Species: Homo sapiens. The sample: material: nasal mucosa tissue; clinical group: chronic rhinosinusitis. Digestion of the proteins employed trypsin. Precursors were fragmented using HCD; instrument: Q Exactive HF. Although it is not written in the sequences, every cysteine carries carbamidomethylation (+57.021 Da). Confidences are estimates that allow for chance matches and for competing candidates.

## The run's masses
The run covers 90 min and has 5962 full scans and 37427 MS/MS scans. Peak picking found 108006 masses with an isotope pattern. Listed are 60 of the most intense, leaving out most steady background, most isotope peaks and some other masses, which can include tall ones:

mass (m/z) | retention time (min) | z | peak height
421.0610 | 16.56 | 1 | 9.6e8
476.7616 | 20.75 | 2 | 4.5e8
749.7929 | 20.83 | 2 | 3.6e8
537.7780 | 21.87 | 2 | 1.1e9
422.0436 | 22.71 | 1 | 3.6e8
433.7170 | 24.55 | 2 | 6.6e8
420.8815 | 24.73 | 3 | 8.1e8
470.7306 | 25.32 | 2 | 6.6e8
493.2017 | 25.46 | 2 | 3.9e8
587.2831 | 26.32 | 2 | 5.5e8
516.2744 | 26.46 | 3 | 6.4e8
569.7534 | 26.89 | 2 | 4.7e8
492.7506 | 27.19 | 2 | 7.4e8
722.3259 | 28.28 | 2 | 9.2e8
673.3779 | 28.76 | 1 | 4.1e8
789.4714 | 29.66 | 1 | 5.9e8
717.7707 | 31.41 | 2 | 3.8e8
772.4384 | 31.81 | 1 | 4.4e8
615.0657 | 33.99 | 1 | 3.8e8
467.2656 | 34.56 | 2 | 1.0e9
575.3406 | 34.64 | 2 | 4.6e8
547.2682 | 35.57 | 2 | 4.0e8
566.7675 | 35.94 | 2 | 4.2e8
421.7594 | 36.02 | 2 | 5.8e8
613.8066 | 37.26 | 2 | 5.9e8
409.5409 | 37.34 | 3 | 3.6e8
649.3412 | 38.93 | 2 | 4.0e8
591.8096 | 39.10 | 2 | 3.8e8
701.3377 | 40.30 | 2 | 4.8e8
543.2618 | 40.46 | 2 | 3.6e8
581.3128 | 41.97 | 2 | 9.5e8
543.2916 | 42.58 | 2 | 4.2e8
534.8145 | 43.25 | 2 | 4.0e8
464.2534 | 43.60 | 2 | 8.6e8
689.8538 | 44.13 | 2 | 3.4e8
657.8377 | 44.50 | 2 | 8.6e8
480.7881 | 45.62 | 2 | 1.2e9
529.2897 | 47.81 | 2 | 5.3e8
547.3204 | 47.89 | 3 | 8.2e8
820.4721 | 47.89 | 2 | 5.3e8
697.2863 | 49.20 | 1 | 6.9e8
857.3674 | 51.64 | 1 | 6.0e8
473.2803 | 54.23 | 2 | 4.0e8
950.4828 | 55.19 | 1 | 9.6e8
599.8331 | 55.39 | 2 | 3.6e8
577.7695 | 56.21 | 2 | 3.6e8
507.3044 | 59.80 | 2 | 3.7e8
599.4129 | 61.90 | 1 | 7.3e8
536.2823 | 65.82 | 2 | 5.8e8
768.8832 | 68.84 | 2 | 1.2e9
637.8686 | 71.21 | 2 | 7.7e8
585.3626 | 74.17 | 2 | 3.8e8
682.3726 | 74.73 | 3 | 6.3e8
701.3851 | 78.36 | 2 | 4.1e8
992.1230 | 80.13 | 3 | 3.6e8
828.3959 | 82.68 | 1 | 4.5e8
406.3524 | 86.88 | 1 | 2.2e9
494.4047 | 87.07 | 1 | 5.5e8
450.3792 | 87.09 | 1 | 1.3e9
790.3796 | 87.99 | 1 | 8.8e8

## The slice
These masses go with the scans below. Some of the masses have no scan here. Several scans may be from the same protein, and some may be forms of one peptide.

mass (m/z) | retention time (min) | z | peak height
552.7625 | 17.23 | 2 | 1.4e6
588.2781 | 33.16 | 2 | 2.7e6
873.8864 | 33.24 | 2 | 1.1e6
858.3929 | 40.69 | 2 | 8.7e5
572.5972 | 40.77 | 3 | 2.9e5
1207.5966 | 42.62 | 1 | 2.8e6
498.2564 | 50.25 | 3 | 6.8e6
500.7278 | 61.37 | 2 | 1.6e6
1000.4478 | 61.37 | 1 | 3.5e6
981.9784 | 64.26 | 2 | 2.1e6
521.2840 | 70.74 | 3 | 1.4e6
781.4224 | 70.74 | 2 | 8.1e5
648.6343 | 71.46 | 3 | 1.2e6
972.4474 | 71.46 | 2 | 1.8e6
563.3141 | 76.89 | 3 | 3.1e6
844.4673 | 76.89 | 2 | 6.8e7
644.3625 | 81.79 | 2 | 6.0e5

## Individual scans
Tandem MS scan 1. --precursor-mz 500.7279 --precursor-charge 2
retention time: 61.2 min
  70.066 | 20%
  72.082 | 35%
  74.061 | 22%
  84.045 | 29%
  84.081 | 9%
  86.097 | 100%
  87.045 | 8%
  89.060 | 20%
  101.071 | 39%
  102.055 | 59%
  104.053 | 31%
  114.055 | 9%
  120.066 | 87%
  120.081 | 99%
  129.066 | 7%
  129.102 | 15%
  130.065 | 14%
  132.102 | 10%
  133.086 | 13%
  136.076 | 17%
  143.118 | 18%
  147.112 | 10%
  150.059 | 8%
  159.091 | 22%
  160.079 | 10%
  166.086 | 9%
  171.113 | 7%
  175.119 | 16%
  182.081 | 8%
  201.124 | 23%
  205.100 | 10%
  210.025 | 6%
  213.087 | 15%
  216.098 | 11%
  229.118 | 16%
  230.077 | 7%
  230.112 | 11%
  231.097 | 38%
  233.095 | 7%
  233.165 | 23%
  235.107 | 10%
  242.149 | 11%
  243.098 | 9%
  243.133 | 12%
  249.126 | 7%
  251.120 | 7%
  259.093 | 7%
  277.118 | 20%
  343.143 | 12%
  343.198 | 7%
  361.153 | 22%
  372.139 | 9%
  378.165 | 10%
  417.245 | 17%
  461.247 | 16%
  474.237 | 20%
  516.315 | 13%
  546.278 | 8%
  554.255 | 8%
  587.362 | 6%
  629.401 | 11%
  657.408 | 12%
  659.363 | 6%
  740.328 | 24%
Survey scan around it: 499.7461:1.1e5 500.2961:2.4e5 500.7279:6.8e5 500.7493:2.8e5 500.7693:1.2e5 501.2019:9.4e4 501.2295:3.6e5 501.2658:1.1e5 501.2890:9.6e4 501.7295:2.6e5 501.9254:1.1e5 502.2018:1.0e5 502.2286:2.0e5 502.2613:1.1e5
Annotation:
* 74.061 = Imm-T
* 84.045 = Imm-E-H2O
* 86.097 = Imm-L/I
* 101.071 = Imm-Q
* 102.055 = y1-H2O
* 104.053 = Imm-M
* 120.066 = y1
* 120.081 = Imm-F
* 205.100 = a2
* 230.112 = internal TQ
* 231.097 = y2-H2O
* 233.095 = b2
* 242.149 = internal QI
* 277.118 = internal FE
* 343.143 = b3-H2O
* 343.198 = internal TQI
* 361.153 = b3
* 378.165 = y3-H2O
* 474.237 = b4
Proposed peptides:
* MTQIMFET 90%
Source protein: Actin, cytoplasmic 1 (ACTB, P60709) (or a close relative)

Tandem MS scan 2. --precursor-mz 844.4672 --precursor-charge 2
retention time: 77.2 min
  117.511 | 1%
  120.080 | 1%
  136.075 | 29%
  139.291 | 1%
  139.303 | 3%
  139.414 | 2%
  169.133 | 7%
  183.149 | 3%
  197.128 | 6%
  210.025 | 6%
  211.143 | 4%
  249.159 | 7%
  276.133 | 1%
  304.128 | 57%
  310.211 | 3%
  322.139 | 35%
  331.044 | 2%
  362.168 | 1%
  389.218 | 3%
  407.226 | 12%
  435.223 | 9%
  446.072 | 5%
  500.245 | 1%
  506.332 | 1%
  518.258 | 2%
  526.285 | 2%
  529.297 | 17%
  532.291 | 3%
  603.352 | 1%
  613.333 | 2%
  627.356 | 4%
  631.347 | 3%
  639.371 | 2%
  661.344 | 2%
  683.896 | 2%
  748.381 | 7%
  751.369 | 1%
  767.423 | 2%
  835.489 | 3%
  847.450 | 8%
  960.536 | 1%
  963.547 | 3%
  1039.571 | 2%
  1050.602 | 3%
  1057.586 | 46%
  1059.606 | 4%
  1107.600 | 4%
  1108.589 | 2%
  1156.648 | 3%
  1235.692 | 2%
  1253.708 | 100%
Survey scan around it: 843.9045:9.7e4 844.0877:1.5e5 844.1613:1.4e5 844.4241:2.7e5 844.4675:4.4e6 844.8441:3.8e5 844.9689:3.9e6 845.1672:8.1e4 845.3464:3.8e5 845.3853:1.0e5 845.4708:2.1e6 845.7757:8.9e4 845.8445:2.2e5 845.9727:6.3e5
Annotation:
* 136.075 = Imm-Y
* 169.133 = internal PV-CO
* 183.149 = internal IP-CO
* 197.128 = internal PV
* 211.143 = internal IP
* 304.128 = b3-H2O
* 310.211 = internal IPV
* 322.139 = b3
* 407.226 = a4
* 435.223 = b4
* 506.332 = internal PVPIV
* 526.285 = internal PIVSE
* 529.297 = y10++
* 603.352 = a6
* 613.333 = b6-H2O
* 627.356 = y12++
* 631.347 = b6
* 639.371 = internal PIVSEL
* 661.344 = y6
* 683.896 = y13++
* 748.381 = y7
* 847.450 = y8
* 960.536 = y9
* 1039.571 = y10-H2O
* 1057.586 = y10
* 1235.692 = y12-H2O
* 1253.708 = y12
Proposed peptides:
* GTYIPVPIVSELQSGK 99%
Source protein: Coagulation factor XIII A chain (F13A1, P00488)

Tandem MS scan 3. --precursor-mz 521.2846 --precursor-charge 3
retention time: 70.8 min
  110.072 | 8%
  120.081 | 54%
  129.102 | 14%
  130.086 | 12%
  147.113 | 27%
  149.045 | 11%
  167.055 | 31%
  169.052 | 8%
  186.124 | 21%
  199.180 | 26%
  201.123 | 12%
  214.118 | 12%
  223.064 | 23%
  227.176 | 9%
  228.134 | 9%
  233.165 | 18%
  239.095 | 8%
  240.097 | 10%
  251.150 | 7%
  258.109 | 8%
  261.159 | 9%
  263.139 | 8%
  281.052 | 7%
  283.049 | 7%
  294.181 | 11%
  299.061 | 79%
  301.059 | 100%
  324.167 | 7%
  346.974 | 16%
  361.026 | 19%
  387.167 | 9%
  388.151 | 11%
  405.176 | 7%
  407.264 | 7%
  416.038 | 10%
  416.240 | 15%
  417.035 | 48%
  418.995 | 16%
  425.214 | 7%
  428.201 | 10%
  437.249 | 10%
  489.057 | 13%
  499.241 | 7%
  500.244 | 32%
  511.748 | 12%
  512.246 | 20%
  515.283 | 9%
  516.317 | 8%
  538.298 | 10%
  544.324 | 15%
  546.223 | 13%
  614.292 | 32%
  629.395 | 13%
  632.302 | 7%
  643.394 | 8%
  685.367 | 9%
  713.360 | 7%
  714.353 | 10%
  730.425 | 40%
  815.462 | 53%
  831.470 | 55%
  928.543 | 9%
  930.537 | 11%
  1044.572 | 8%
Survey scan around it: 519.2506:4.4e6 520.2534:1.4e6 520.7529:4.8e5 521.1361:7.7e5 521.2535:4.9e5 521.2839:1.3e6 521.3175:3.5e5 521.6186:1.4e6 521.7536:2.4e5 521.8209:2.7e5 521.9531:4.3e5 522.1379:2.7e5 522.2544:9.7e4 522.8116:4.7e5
Annotation:
* 110.072 = Imm-H
* 120.081 = Imm-F
* 129.102 = y1-H2O
* 130.086 = y1-NH3
* 147.113 = y1
* 240.097 = b2-H2O
* 258.109 = b2
* 294.181 = y2
* 324.167 = internal SVH
* 387.167 = b3-H2O
* 388.151 = b3-NH3
* 405.176 = b3
* 407.264 = y3
* 416.240 = y7++
* 425.214 = internal TSVH
* 437.249 = internal SVHL
* 500.244 = b4-H2O
* 515.283 = prec-H2O+++
* 544.324 = y4
* 614.292 = b5-H2O
* 632.302 = b5
* 643.394 = y5
* 713.360 = b6-H2O
* 714.353 = b6-NH3
* 730.425 = y6
* 831.470 = y7
* 930.537 = y8
* 1044.572 = y9
Proposed peptides:
* QEFLNVTSVHLFK 99%
Source protein: Coagulation factor XIII A chain (F13A1, P00488)

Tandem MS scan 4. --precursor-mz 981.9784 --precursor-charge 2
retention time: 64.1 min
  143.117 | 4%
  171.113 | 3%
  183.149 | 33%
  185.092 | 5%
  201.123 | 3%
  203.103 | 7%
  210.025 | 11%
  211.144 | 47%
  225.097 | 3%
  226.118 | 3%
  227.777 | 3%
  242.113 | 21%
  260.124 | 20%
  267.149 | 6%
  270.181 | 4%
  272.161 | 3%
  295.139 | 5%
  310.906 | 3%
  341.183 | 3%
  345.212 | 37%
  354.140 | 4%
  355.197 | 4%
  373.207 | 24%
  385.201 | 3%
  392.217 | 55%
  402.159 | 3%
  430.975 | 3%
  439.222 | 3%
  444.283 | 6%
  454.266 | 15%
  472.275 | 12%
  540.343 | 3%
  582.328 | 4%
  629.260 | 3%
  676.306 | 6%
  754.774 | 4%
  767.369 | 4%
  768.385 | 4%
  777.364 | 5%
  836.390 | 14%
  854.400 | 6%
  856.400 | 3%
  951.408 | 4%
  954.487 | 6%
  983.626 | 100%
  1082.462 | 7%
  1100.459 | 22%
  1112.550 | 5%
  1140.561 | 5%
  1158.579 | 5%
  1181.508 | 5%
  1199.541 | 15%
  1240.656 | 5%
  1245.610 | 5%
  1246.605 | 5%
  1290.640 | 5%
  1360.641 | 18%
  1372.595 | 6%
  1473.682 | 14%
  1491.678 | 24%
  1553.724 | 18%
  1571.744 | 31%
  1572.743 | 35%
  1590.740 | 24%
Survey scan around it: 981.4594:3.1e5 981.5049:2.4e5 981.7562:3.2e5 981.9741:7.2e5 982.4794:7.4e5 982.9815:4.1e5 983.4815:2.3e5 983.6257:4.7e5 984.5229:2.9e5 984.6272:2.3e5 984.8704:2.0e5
Annotation:
* 143.117 = internal GI-CO
* 171.113 = internal GI
* 183.149 = internal PI-CO
* 185.092 = b2-H2O
* 201.123 = internal VT
* 203.103 = b2
* 211.144 = internal PI
* 242.113 = b3-H2O
* 260.124 = b3
* 270.181 = internal GIV
* 272.161 = internal TGI
* 345.212 = a4
* 355.197 = b4-H2O
* 373.207 = b4
* 392.217 = y3
* 444.283 = a5
* 454.266 = b5-H2O
* 472.275 = b5
* 777.364 = b16-H2O++
* 1140.561 = y11-H2O
* 1158.579 = y11
* 1245.610 = y12
* 1246.605 = y12 isotope
* 1360.641 = y13
* 1491.678 = y14
* 1553.724 = b16-H2O
* 1571.744 = b16
* 1572.743 = y15-H2O
* 1590.740 = y15
Proposed peptides:
* TTGIVMDSGDGVTHTVPIY 90%
Source protein: Actin, cytoplasmic 1 (ACTB, P60709) (or a close relative)

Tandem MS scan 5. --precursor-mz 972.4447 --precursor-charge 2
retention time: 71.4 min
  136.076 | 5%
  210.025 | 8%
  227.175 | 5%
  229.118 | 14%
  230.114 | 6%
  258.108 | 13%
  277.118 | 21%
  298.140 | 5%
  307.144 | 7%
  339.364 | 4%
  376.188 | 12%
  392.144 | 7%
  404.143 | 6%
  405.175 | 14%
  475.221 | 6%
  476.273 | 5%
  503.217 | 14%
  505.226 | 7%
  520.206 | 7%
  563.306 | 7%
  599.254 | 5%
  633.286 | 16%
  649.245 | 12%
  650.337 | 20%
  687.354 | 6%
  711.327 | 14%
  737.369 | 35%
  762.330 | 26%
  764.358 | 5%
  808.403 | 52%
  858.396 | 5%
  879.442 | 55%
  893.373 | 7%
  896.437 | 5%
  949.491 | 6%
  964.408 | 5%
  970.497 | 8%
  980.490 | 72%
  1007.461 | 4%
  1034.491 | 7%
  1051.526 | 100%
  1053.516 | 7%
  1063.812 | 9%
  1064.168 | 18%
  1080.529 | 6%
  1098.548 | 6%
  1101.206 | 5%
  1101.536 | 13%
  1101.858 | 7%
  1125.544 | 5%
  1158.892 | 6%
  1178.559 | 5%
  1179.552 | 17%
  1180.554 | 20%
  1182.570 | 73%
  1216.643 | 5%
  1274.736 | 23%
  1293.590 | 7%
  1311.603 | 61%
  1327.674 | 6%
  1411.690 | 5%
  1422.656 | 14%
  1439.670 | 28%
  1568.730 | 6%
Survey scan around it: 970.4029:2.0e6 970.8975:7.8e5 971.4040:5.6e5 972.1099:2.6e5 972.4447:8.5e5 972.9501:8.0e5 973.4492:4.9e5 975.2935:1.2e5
Annotation:
* 229.118 = b2
* 230.114 = internal AAS
* 258.108 = internal EQ
* 277.118 = internal FE
* 376.188 = b3
* 392.144 = internal DFE
* 405.175 = internal FEQ
* 476.273 = y4
* 505.226 = b4
* 520.206 = internal DFEQ
* 563.306 = y5
* 633.286 = b5
* 650.337 = y6
* 711.327 = y14-H2O++
* 737.369 = y7
* 762.330 = b6
* 808.403 = y8
* 858.396 = y16++
* 879.442 = y9
* 893.373 = b7
* 964.408 = b8
* 980.490 = y10
* 1034.491 = y11-NH3
* 1051.526 = y11
* 1182.570 = y12
* 1293.590 = y13-H2O
* 1311.603 = y13
* 1422.656 = y14-NH3
* 1439.670 = y14
* 1568.730 = y15
Proposed peptides:
* LDFEQEMATAASSSSLEK 99%
Source protein: Actin, cytoplasmic 1 (ACTB, P60709) (or a close relative)

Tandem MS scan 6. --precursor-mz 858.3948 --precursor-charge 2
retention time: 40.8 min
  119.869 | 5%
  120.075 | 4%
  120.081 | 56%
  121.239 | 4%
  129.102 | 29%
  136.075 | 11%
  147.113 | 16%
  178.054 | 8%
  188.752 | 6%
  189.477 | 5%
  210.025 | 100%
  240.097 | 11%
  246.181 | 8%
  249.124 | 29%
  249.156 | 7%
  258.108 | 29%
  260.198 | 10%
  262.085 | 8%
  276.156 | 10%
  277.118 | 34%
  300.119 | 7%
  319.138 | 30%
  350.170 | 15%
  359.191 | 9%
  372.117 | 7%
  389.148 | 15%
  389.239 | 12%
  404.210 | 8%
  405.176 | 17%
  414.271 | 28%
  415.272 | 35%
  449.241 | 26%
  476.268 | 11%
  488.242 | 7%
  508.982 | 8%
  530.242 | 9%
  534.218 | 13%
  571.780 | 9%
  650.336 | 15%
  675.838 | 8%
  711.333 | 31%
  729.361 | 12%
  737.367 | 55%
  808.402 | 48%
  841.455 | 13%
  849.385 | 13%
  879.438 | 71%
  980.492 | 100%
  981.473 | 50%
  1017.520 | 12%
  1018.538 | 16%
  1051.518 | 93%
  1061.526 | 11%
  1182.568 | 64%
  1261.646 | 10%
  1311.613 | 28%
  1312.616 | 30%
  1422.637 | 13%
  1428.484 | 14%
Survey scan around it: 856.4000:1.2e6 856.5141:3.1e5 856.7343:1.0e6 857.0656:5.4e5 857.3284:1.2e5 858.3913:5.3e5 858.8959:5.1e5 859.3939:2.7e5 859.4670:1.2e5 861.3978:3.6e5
Against scan 5, the neutral mass is about 228.10 Da lighter. Shared peaks include that scan's y6, y7, y8, y9, y10, y11, y12 and y13. Moved by the same mass: that scan's b4 to 277.118 (b2 here), b5 to 405.176 (b3 here), b6 to 534.218 (b4 here).
Annotation:
* 120.081 = Imm-F
* 129.102 = y1-H2O
* 147.113 = y1
* 240.097 = internal EQ-H2O
* 249.124 = a2
* 258.108 = internal EQ
* 276.156 = y2
* 277.118 = b2
* 389.148 = internal QEM
* 389.239 = y3
* 405.176 = b3
* 476.268 = y4
* 534.218 = b4
* 650.336 = y6
* 711.333 = y14-H2O++
* 737.367 = y7
* 808.402 = y8
* 849.385 = prec-H2O++
* 879.438 = y9
* 980.492 = y10
* 1051.518 = y11
* 1182.568 = y12
* 1311.613 = y13
* 1312.616 = y13 isotope
* 1422.637 = b14-H2O
Proposed peptides:
* FEQEMATAASSSSLEK 99%
Source protein: Actin, cytoplasmic 1 (ACTB, P60709) (or a close relative)

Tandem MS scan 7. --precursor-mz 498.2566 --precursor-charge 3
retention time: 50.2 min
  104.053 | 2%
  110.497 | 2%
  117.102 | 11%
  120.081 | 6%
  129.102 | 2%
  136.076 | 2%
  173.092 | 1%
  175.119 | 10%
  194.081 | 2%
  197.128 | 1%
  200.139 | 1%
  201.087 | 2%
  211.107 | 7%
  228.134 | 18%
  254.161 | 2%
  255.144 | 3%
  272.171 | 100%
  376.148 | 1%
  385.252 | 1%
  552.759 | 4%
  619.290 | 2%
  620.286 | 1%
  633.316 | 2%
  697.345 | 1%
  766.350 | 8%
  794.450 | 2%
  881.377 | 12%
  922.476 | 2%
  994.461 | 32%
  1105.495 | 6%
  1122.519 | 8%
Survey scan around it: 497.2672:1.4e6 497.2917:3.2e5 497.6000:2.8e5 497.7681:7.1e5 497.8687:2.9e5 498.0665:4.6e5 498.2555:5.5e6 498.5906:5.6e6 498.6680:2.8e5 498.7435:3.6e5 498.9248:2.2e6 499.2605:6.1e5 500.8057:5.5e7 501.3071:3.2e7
Annotation:
* 120.081 = Imm-F
* 136.076 = Imm-Y
* 175.119 = y1
* 200.139 = a2
* 211.107 = b2-NH3
* 228.134 = b2
* 254.161 = y2-H2O
* 255.144 = y2-NH3
* 272.171 = y2
* 376.148 = internal PYD
* 633.316 = y10++
* 697.345 = y11++
Proposed peptides:
* VQIDFSRPYDPR 90%
Source protein: Coagulation factor XIII A chain (F13A1, P00488)

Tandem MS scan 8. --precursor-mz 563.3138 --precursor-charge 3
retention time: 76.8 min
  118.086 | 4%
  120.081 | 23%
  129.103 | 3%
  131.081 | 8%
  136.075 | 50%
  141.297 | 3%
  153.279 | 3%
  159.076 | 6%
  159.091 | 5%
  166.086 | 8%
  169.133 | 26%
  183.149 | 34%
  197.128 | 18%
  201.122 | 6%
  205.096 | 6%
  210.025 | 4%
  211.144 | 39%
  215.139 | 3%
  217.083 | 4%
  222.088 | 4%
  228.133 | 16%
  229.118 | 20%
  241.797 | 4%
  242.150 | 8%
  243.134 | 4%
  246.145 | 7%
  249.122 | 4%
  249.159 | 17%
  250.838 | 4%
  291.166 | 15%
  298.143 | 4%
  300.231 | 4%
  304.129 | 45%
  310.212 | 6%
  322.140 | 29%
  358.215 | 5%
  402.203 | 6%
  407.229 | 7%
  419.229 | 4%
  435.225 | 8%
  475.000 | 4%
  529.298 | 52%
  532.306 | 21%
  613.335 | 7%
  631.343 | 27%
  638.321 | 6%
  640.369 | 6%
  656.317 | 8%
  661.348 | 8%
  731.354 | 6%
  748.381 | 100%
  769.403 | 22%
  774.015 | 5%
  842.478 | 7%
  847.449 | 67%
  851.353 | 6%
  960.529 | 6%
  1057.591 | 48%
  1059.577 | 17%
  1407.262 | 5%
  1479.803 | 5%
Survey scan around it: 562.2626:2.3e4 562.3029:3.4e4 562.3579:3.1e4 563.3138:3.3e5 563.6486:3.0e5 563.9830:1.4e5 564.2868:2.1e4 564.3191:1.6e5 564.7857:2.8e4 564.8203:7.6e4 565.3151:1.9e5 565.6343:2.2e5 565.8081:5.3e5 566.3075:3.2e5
Same neutral mass as scan 2, in a different charge state and at about the same time. The peaks in common include that scan's b4, b6, y6, y7, y8, y9, y10 and y10++.
Annotation:
* 129.103 = y1-H2O
* 131.081 = a2
* 136.075 = Imm-Y
* 159.076 = b2
* 169.133 = internal PV-CO
* 183.149 = internal IP-CO
* 197.128 = internal PV
* 211.144 = internal IP
* 215.139 = internal EL-CO
* 217.083 = internal SE
* 242.150 = internal LQ
* 243.134 = internal EL
* 291.166 = y3
* 304.129 = b3-H2O
* 310.212 = internal IPV
* 322.140 = b3
* 402.203 = y4-NH3
* 407.229 = a4
* 419.229 = y4
* 435.225 = b4
* 529.298 = y10++
* 532.306 = y5
* 613.335 = b6-H2O
* 631.343 = b6
* 661.348 = y6
* 731.354 = y7-NH3
* 748.381 = y7
* 847.449 = y8
* 960.529 = y9
* 1057.591 = y10
Proposed peptides:
* GTYIPVPIVSELQSGK 99%
Source protein: Coagulation factor XIII A chain (F13A1, P00488)

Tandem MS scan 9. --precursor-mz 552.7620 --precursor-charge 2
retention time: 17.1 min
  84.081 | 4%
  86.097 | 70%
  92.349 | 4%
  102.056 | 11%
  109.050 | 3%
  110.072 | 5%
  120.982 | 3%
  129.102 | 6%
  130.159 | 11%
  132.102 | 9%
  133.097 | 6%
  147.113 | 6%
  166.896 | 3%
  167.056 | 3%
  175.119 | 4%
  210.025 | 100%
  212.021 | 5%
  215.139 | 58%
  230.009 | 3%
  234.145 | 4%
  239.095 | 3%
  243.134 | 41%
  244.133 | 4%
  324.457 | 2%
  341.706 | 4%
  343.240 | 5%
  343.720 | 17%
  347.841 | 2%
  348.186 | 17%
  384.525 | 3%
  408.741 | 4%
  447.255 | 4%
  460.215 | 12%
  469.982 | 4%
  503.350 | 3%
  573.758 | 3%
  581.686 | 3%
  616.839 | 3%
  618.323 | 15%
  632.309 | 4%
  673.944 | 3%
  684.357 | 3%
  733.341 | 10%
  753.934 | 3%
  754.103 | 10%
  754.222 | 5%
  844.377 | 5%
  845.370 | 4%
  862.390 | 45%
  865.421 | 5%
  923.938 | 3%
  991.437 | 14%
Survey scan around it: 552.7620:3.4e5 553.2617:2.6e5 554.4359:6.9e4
Annotation:
* 84.081 = Imm-K-NH3
* 86.097 = Imm-L/I
* 102.056 = Imm-E
* 129.102 = y1-H2O
* 147.113 = y1
* 215.139 = a2
* 234.145 = y2
* 243.134 = b2
* 348.186 = y3
* 447.255 = y4
* 618.323 = y6
* 733.341 = y7
* 844.377 = y8-H2O
* 845.370 = y8-NH3
* 862.390 = y8
* 991.437 = y9
Proposed peptides:
* LEEDGNVNSK 99%
Source protein: Coagulation factor XIII A chain (F13A1, P00488)

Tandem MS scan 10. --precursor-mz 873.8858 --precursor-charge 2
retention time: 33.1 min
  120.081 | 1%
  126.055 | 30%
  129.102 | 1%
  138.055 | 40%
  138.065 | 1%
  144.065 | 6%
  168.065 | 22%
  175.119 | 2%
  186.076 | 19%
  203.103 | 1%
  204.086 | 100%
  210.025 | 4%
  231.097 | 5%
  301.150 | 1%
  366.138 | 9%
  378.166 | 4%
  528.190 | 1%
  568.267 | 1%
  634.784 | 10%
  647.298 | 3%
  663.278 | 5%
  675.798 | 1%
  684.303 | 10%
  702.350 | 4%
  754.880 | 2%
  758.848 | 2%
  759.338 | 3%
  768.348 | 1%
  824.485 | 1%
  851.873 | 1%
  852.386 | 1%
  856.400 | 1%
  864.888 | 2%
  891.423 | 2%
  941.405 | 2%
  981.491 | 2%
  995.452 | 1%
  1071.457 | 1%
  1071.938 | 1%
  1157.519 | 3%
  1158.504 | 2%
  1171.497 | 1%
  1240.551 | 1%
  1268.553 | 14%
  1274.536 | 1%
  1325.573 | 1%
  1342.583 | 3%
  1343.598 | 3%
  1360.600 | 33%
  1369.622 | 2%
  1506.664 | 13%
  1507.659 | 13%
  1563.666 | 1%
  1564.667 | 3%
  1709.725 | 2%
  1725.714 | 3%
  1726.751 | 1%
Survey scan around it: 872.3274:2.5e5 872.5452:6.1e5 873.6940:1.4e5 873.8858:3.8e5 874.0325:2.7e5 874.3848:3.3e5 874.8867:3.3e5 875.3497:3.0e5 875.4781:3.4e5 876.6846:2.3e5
Annotation:
* 120.081 = Imm-F
* 175.119 = y1
* 203.103 = a2
* 231.097 = b2
* 378.166 = b3
* 634.784 = y10++
* 758.848 = y12++
* 864.888 = prec-H2O++
* 941.405 = y7
* 1171.497 = y9
* 1268.553 = y10
* 1369.622 = y11
Proposed peptides:
* TEFTPTEKDEYACR 90%
Source protein: Beta-2-microglobulin (B2M, P61769)

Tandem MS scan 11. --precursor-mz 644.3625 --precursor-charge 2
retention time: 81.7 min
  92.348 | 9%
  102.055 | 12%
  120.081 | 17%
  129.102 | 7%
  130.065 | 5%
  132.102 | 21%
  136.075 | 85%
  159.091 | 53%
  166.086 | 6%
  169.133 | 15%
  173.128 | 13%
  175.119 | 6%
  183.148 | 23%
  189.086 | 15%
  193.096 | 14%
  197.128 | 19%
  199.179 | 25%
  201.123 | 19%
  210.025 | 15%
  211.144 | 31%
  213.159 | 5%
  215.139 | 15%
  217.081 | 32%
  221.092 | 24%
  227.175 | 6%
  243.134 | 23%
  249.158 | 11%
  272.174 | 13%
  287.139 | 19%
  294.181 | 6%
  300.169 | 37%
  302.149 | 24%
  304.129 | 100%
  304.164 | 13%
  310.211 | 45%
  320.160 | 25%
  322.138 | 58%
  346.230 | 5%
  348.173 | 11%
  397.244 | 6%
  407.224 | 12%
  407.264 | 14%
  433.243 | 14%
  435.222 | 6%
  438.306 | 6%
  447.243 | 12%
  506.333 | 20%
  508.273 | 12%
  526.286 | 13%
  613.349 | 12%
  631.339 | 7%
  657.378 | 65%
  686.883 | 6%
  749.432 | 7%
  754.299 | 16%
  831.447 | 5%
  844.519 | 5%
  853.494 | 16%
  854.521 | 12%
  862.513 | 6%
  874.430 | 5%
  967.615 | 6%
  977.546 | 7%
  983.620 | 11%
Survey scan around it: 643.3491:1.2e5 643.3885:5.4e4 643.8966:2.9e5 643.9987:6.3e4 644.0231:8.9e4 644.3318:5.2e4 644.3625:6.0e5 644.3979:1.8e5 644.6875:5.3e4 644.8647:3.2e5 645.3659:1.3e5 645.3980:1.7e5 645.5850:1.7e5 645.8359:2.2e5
Compared with scan 8, this peptide measures about 400.21 Da lighter. The peaks in common include that scan's b3, b4 and b6. Shifted by that mass: scan 8's y5 to 132.102 (y1 here), y7 to 348.173 (y3 here), y8 to 447.243 (y4 here), y10 to 657.378 (y6 here).
Annotation:
* 102.055 = Imm-E
* 132.102 = y1
* 136.075 = Imm-Y
* 243.134 = y2-H2O
* 294.181 = internal PVP
* 304.129 = b3-H2O
* 310.211 = internal IPV
* 322.138 = b3
* 348.173 = y3
* 397.244 = internal PIVS
* 407.224 = a4
* 407.264 = internal IPVP
* 435.222 = b4
* 447.243 = y4
* 506.333 = internal PVPIV
* 526.286 = internal PIVSE
* 631.339 = b6
* 657.378 = y6
* 853.494 = y8
Proposed peptides:
* GTYIPVPIVSEL 99%
Source protein: Coagulation factor XIII A chain (F13A1, P00488)

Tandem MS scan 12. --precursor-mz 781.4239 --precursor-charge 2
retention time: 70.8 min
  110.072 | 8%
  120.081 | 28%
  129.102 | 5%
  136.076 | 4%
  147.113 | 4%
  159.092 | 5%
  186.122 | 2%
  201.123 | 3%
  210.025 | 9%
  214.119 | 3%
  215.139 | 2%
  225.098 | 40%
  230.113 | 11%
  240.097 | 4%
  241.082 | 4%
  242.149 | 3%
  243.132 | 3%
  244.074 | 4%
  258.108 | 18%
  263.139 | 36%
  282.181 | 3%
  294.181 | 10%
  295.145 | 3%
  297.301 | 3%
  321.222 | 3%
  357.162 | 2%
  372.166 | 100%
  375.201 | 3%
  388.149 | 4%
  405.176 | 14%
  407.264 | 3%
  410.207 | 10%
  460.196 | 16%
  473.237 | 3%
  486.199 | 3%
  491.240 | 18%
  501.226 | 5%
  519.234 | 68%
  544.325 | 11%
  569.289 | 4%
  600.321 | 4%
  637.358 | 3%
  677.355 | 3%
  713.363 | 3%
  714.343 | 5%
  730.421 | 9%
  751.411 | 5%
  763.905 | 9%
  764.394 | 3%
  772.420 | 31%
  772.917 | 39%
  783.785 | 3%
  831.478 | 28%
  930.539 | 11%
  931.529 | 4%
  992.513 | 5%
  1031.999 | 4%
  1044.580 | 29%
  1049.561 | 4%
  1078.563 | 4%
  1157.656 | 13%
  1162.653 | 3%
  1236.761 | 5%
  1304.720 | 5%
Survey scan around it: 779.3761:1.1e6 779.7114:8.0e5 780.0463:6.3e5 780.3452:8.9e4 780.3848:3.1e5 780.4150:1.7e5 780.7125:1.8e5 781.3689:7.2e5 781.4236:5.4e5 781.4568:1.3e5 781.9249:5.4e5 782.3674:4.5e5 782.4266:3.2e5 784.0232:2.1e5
The same neutral mass as scan 3, in a different charge state and at about the same time. Shared peaks include that scan's y1, y2, y3, y4, y6, y7, y8 and y9.
Annotation:
* 110.072 = Imm-H
* 120.081 = Imm-F
* 129.102 = y1-H2O
* 147.113 = y1
* 186.122 = internal NV-CO
* 201.123 = internal VT
* 214.119 = internal NV
* 230.113 = a2
* 240.097 = b2-H2O
* 241.082 = b2-NH3
* 258.108 = b2
* 294.181 = y2
* 375.201 = internal FLN
* 388.149 = b3-NH3
* 405.176 = b3
* 407.264 = y3
* 501.226 = b4-NH3
* 544.325 = y4
* 569.289 = b10-H2O++
* 713.363 = b6-H2O
* 714.343 = b6-NH3
* 730.421 = y6
* 772.420 = prec-H2O++
* 772.917 = prec-NH3++
* 831.478 = y7
* 930.539 = y8
* 1044.580 = y9
* 1157.656 = y10
* 1304.720 = y11
Proposed peptides:
* QEFLNVTSVHLFK 99%
Source protein: Coagulation factor XIII A chain (F13A1, P00488)

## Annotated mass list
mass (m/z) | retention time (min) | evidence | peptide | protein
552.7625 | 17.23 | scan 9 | LEEDGNVNSK | F13A1
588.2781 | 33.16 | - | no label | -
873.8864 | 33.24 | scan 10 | TEFTPTEKDEYACR | B2M
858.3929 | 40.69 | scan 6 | FEQEMATAASSSSLEK | ACTB (or a close relative)
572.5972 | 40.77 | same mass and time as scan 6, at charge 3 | FEQEMATAASSSSLEK | ACTB (or a close relative)
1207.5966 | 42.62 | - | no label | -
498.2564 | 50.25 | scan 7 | VQIDFSRPYDPR | F13A1
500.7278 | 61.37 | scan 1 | MTQIMFET | ACTB (or a close relative)
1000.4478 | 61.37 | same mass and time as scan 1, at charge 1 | MTQIMFET | ACTB (or a close relative)
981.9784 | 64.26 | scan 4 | TTGIVMDSGDGVTHTVPIY | ACTB (or a close relative)
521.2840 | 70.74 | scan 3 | QEFLNVTSVHLFK | F13A1
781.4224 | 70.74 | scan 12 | QEFLNVTSVHLFK | F13A1
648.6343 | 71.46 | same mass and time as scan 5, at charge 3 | LDFEQEMATAASSSSLEK | ACTB (or a close relative)
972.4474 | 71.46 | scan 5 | LDFEQEMATAASSSSLEK | ACTB (or a close relative)
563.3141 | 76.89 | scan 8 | GTYIPVPIVSELQSGK | F13A1
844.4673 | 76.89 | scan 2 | GTYIPVPIVSELQSGK | F13A1
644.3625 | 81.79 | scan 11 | GTYIPVPIVSEL | F13A1

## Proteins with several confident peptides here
- Scans 1, 4, 5 and 6: 4 peptides of Actin, cytoplasmic 1 (ACTB, P60709). These scans cover residues 119-126, 148-166 and 221-238 of its 375 residues. Each could also come from a close relative.
- Scans 2, 3, 7, 8, 9, 11 and 12: 5 peptides of Coagulation factor XIII A chain (F13A1, P00488). These scans cover residues 43-55, 85-96, 115-130 and 355-364 of its 732 residues.